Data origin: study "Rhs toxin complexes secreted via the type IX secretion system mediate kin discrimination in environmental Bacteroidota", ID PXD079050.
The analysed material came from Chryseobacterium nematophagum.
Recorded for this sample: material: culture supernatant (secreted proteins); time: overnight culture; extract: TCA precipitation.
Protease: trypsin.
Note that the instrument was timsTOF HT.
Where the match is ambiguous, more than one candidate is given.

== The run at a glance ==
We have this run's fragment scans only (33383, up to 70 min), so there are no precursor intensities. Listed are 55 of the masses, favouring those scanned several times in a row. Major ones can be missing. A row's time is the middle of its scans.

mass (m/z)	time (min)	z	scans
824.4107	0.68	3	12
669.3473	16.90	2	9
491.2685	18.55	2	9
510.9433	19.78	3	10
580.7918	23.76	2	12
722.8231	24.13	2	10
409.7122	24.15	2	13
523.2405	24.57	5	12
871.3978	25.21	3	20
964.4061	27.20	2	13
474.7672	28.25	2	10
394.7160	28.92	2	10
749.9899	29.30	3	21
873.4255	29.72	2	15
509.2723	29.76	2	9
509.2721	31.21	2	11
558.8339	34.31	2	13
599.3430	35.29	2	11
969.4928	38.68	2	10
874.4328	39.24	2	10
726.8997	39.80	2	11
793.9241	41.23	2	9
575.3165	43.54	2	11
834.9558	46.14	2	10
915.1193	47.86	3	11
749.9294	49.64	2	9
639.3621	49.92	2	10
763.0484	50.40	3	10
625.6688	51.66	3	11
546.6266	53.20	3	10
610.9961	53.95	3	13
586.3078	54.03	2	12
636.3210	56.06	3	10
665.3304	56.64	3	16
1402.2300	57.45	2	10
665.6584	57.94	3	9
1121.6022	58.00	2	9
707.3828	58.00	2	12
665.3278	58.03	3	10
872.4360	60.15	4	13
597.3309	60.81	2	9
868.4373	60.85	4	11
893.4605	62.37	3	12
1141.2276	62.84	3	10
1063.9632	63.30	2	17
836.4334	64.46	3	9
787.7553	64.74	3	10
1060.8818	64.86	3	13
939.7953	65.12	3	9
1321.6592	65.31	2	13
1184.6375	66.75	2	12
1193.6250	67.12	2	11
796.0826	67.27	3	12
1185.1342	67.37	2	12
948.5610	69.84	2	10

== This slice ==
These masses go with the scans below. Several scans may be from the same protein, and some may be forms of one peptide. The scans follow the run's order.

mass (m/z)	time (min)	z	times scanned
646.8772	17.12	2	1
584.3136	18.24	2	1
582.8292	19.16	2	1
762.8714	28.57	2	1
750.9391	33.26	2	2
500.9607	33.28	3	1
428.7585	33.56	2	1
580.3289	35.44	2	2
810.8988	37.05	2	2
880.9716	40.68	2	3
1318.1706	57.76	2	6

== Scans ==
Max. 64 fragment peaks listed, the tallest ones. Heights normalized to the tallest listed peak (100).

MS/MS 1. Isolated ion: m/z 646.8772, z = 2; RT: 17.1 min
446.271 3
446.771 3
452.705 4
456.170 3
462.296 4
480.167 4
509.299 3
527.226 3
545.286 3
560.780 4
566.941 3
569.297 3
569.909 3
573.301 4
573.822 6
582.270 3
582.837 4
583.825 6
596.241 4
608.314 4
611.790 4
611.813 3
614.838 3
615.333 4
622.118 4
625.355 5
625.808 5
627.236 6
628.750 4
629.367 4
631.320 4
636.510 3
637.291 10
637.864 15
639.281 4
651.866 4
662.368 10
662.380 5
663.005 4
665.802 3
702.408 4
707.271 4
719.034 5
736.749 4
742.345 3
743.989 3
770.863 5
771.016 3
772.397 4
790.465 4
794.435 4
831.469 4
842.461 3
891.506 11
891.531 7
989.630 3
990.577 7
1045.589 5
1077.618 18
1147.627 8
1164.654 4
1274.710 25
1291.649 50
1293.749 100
Likeliest peptide: KSSVTKAELTTK, probability 0.99
Protein: Uncharacterized protein (D1632_12930, A0A3M7L6Z3)
Fragment matches:
y4: 462.296
b11^2: 573.822
y11^2: 582.837
precursor-H2O^2: 637.864
y6: 662.368
b7: 702.408
y7: 790.465
b8: 831.469
y8: 891.506
y9: 990.577
b10: 1045.589
y10: 1077.618
y11-NH3: 1147.627
y11: 1164.654

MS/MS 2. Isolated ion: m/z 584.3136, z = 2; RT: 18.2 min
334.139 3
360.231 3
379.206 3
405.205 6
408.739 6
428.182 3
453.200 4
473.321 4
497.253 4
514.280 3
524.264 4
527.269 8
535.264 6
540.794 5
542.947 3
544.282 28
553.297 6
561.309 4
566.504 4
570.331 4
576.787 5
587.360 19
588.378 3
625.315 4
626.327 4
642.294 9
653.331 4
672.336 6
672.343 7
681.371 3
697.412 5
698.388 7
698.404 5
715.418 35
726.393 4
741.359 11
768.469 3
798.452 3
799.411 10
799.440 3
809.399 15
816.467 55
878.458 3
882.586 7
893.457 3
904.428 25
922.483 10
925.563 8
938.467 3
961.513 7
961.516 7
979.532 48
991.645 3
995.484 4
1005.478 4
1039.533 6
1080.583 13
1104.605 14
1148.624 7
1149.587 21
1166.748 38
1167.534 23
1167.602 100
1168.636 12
Likeliest peptide: STYTQNIGKR, probability 0.99
Protein: Porin (D1632_03610, A0A3M7LEU6)
Fragment matches:
b3-H2O: 334.139
y3: 360.231
y7^2: 408.739
b4: 453.200
y4: 473.321
b9^2: 497.253
y9^2: 540.794
y5-NH3: 570.331
y5: 587.360
y6-NH3: 698.388
y6: 715.418
y7-H2O: 798.452
y7-NH3: 799.440
y7: 816.467
y8-H2O: 961.516
y8: 979.532
y9: 1080.583
Probably mixed in: VM[Oxidation]IHQPSGGAR (2+), giving y6 544.282, b5 625.315, y7 672.343, b7 809.399, y9 922.483

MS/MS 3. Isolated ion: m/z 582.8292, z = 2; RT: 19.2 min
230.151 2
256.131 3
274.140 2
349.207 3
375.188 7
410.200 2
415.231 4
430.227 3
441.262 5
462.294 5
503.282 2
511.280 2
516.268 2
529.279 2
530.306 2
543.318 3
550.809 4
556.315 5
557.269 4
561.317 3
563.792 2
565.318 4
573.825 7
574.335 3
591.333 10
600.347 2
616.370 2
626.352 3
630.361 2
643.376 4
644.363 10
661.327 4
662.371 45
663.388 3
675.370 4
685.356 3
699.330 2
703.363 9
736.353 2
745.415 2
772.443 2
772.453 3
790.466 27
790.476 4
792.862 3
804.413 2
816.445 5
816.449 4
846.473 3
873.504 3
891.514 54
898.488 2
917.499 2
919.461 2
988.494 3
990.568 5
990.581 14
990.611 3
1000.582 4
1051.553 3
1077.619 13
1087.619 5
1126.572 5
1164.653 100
Compared with scan 1, the neutral mass is about 128.10 Da lighter. Recurring here: that scan's y4, y6, y7, y8, y9 and y10. Shifted by that mass: that scan's b8 to 703.363 (b7 here), b10 to 917.499 (b9 here).
Likeliest peptide: SSVTKAELTTK, probability 0.99
Protein: Uncharacterized protein (D1632_12930, A0A3M7L6Z3)
Fragment matches:
y2-H2O: 230.151
b3-H2O: 256.131
b3: 274.140
y3: 349.207
b4: 375.188
internal TKAE: 430.227
y4: 462.294
b5: 503.282
y10-H2O^2: 530.306
precursor-H2O^2: 573.825
y5: 591.333
y6-H2O: 644.363
y6: 662.371
a7: 675.370
b7-H2O: 685.356
b7: 703.363
y7-H2O: 772.453
y7: 790.466
b8: 816.445
y8-H2O: 873.504
y8: 891.514
b9: 917.499
y9: 990.581
y10: 1077.619
precursor: 1164.653

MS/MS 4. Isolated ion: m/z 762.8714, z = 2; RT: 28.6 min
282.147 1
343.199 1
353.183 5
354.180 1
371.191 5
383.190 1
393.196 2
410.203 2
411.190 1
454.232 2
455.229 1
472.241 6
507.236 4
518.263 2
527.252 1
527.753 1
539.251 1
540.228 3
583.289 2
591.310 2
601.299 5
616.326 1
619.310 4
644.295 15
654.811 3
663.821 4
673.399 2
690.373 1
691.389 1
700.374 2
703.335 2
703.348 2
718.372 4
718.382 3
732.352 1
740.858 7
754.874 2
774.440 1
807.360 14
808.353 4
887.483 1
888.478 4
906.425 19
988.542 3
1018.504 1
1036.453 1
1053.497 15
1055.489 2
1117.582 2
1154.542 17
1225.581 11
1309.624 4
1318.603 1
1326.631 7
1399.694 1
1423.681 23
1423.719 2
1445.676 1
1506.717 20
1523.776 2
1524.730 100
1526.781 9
Likeliest peptide: TPTATFVYHNSMR, probability 0.99
Protein: Porin (D1632_03610, A0A3M7LEU6)
Fragment matches:
b3-H2O: 282.147
a4: 343.199
b4-H2O: 353.183
b4: 371.191
y3: 393.196
b5-H2O: 454.232
b5: 472.241
y4: 507.236
internal PTATF: 518.263
y8^2: 527.252
y8^2 M+1: 527.753
b6-H2O: 601.299
b6: 619.310
y5: 644.295
y11-H2O^2: 654.811
y11^2: 663.821
b7-H2O: 700.374
y12-H2O^2: 703.335
b7: 718.372
y6: 807.360
y7: 906.425
b9: 1018.504
y8: 1053.497
y9: 1154.542
y10: 1225.581
y11: 1326.631
y12: 1423.681
precursor: 1524.730

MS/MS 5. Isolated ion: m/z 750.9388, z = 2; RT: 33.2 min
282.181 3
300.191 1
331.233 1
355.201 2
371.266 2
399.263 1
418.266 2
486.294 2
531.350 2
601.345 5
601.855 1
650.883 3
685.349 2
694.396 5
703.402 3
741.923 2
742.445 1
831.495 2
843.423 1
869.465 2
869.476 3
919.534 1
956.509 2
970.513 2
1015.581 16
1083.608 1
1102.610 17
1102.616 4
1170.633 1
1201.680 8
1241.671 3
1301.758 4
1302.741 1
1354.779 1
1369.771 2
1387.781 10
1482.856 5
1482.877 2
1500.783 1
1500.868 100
Likeliest peptide: ISVVSPSKGDLSALK, probability 0.99
Protein: Uncharacterized protein (D1632_04670, A0A3M7LD73)
Fragment matches:
b3-H2O: 282.181
b3: 300.191
y3: 331.233
a4: 371.266
b4: 399.263
y4: 418.266
b5: 486.294
y5: 531.350
y12^2: 601.345
y13^2: 650.883
y14^2: 694.396
y7: 703.402
precursor-H2O^2: 741.923
y8: 831.495
b10: 970.513
y10: 1015.581
b11: 1083.608
y11: 1102.610
b12: 1170.633
y12: 1201.680
b13: 1241.671
b14: 1354.779
y14-H2O: 1369.771
y14: 1387.781
precursor: 1500.868

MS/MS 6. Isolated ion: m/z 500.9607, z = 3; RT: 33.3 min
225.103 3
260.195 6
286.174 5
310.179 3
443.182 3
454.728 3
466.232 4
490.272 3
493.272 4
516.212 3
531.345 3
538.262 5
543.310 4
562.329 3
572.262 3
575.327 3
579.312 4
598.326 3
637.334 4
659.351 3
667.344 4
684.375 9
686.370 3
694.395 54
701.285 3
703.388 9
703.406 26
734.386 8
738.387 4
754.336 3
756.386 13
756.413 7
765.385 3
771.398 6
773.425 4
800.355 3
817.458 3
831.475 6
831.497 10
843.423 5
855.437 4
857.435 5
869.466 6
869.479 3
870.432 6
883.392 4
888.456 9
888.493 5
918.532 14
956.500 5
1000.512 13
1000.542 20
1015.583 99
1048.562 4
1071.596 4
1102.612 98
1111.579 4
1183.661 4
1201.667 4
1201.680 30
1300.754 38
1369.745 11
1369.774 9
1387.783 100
Same neutral mass as scan 5, at another charge and at about the same time. The peaks in common include that scan's y5, y7, y8, y10, y11, y12, y14 and y14^2.
Likeliest peptide: ISVVSPSKGDLSALK, probability 0.99
Protein: Uncharacterized protein (D1632_04670, A0A3M7LD73)
Fragment matches:
y2: 260.195
internal SVV: 286.174
y5: 531.345
y7-NH3: 686.370
y14^2: 694.395
y7: 703.406
y8: 831.497
y9: 918.532
y10: 1015.583
y11: 1102.612
y12-H2O: 1183.661
y12: 1201.680
y13: 1300.754
y14-H2O: 1369.774
y14: 1387.783

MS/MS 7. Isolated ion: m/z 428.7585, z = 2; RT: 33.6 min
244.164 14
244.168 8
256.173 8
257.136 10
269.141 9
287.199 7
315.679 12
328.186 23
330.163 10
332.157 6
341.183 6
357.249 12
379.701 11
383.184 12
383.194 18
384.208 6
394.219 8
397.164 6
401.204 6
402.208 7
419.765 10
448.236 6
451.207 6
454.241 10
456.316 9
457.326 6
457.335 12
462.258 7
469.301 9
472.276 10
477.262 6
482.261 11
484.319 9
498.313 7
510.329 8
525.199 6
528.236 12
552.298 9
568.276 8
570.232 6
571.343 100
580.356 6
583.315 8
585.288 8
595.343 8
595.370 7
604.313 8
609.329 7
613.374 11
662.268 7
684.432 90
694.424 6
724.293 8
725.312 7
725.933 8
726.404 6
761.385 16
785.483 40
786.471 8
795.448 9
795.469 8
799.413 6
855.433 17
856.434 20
Likeliest peptide: ATLDVIPK, probability 0.90
Protein: Uncharacterized protein (D1632_14965, A0A3M7LBG2)
Fragment matches:
y2: 244.164
internal LDV: 328.186
internal TLD: 330.163
y3: 357.249
b4-H2O: 383.194
b4: 401.204
y4: 456.316
b5-H2O: 482.261
y5: 571.343
b6-H2O: 595.343
y6: 684.432
y7: 785.483

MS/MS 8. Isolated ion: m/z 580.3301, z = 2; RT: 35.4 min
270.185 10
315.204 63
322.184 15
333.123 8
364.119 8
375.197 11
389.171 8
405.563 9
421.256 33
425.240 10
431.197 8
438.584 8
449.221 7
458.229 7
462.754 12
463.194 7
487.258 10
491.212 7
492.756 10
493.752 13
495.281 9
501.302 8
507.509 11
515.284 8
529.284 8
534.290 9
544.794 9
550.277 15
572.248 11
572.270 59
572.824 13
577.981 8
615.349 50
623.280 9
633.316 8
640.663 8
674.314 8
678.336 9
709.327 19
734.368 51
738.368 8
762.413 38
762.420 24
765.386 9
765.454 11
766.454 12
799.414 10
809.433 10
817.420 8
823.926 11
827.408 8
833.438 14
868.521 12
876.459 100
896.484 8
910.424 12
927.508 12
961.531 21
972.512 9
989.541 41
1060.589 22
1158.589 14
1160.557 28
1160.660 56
Likeliest peptide: VALNFNSVPAK, probability 0.99
Protein: Uncharacterized protein (D1632_04670, A0A3M7LD73)
Fragment matches:
y3: 315.204
internal NFNS: 463.194
y9^2: 495.281
y5: 501.302
y6: 615.349
y7: 762.413
y8: 876.459
y9-NH3: 972.512
y9: 989.541
y10: 1060.589

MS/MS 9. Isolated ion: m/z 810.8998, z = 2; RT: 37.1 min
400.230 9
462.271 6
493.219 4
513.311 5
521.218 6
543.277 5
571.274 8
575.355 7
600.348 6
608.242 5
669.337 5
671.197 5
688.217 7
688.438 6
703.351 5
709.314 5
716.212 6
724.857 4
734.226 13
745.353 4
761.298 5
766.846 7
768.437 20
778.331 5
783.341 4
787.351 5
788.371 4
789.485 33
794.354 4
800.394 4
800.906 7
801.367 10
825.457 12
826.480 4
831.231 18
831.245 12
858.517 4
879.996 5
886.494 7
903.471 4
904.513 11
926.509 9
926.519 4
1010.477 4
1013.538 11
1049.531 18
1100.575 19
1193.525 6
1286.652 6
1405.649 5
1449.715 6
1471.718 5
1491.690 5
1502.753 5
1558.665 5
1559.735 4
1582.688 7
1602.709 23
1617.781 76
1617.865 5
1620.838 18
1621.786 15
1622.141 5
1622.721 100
Likeliest peptide: GNYWSSTGPASLPGAR, probability 0.99
Protein: Uncharacterized protein (D1632_14965, A0A3M7LBG2)
Fragment matches:
y4: 400.230
a4: 493.219
y5: 513.311
b4: 521.218
y6: 600.348
b5: 608.242
y8: 768.437
y9: 825.457
y10: 926.509
y11: 1013.538
y12: 1100.575
y13: 1286.652
y14: 1449.715

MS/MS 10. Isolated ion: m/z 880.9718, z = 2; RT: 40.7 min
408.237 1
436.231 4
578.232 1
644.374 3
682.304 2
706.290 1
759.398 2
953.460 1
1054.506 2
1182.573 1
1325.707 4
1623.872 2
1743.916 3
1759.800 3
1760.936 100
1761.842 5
Likeliest peptide: none found

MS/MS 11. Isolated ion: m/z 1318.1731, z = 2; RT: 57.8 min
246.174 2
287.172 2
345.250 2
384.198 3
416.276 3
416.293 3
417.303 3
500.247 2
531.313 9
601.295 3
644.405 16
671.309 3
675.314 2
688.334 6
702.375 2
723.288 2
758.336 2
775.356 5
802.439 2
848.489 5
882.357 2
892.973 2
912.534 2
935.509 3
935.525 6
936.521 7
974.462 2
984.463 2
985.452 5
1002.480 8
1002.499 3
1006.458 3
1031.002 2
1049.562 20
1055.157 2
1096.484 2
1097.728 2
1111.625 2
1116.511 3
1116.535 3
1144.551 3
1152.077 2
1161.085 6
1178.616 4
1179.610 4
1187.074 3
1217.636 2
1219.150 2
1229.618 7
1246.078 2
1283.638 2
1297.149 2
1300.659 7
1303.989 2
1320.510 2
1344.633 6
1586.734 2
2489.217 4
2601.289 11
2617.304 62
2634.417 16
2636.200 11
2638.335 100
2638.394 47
Likeliest peptide: SNISTNASNLNLDLENSGFLDAVVK, probability 0.99
Protein: Uncharacterized protein (D1632_04670, A0A3M7LD73)
Fragment matches:
a3: 287.172
y3: 345.250
y4: 416.293
y5: 531.313
y6: 644.405
b7-NH3: 671.309
b7: 688.334
b8-NH3: 758.336
b8: 775.356
y8: 848.489
y9: 935.525
y9 M+1: 936.521
b10-H2O: 984.463
b10-NH3: 985.452
b10: 1002.480
y10: 1049.562
b11: 1116.535
y22-H2O^2: 1152.077
y22^2: 1161.085
y11: 1178.616
y11 M+1: 1179.610
y23^2: 1217.636
b12: 1229.618
b13: 1344.633
b24: 2489.217

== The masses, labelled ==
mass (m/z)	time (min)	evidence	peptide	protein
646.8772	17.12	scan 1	KSSVTKAELTTK	Uncharacterized protein (A0A3M7L6Z3)
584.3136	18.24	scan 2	STYTQNIGKR	Porin (A0A3M7LEU6)
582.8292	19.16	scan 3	SSVTKAELTTK	Uncharacterized protein (A0A3M7L6Z3)
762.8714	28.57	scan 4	TPTATFVYHNSMR	Porin (A0A3M7LEU6)
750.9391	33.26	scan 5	ISVVSPSKGDLSALK	Uncharacterized protein (A0A3M7LD73)
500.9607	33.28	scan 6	ISVVSPSKGDLSALK	Uncharacterized protein (A0A3M7LD73)
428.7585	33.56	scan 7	ATLDVIPK	Uncharacterized protein (A0A3M7LBG2)
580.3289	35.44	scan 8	VALNFNSVPAK	Uncharacterized protein (A0A3M7LD73)
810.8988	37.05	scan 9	GNYWSSTGPASLPGAR	Uncharacterized protein (A0A3M7LBG2)
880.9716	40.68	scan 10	unlabelled	-
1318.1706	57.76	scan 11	SNISTNASNLNLDLENSGFLDAVVK	Uncharacterized protein (A0A3M7LD73)

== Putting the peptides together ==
- Scans 1 and 3: 2 peptides of Uncharacterized protein (D1632_12930, A0A3M7L6Z3). These scans cover residues 117-128 of its 136 residues.
- Scans 2 and 4: 2 peptides of Porin (D1632_03610, A0A3M7LEU6). These scans cover residues 138-150 and 157-166 of its 645 residues.
- Scans 5, 6, 8 and 11: 3 peptides of Uncharacterized protein (D1632_04670, A0A3M7LD73). These scans cover residues 78-92, 112-136 and 160-170 of its 170 residues.
- Scans 7 and 9: 2 peptides of Uncharacterized protein (D1632_14965, A0A3M7LBG2). These scans cover residues 31-38 and 586-601 of its 629 residues.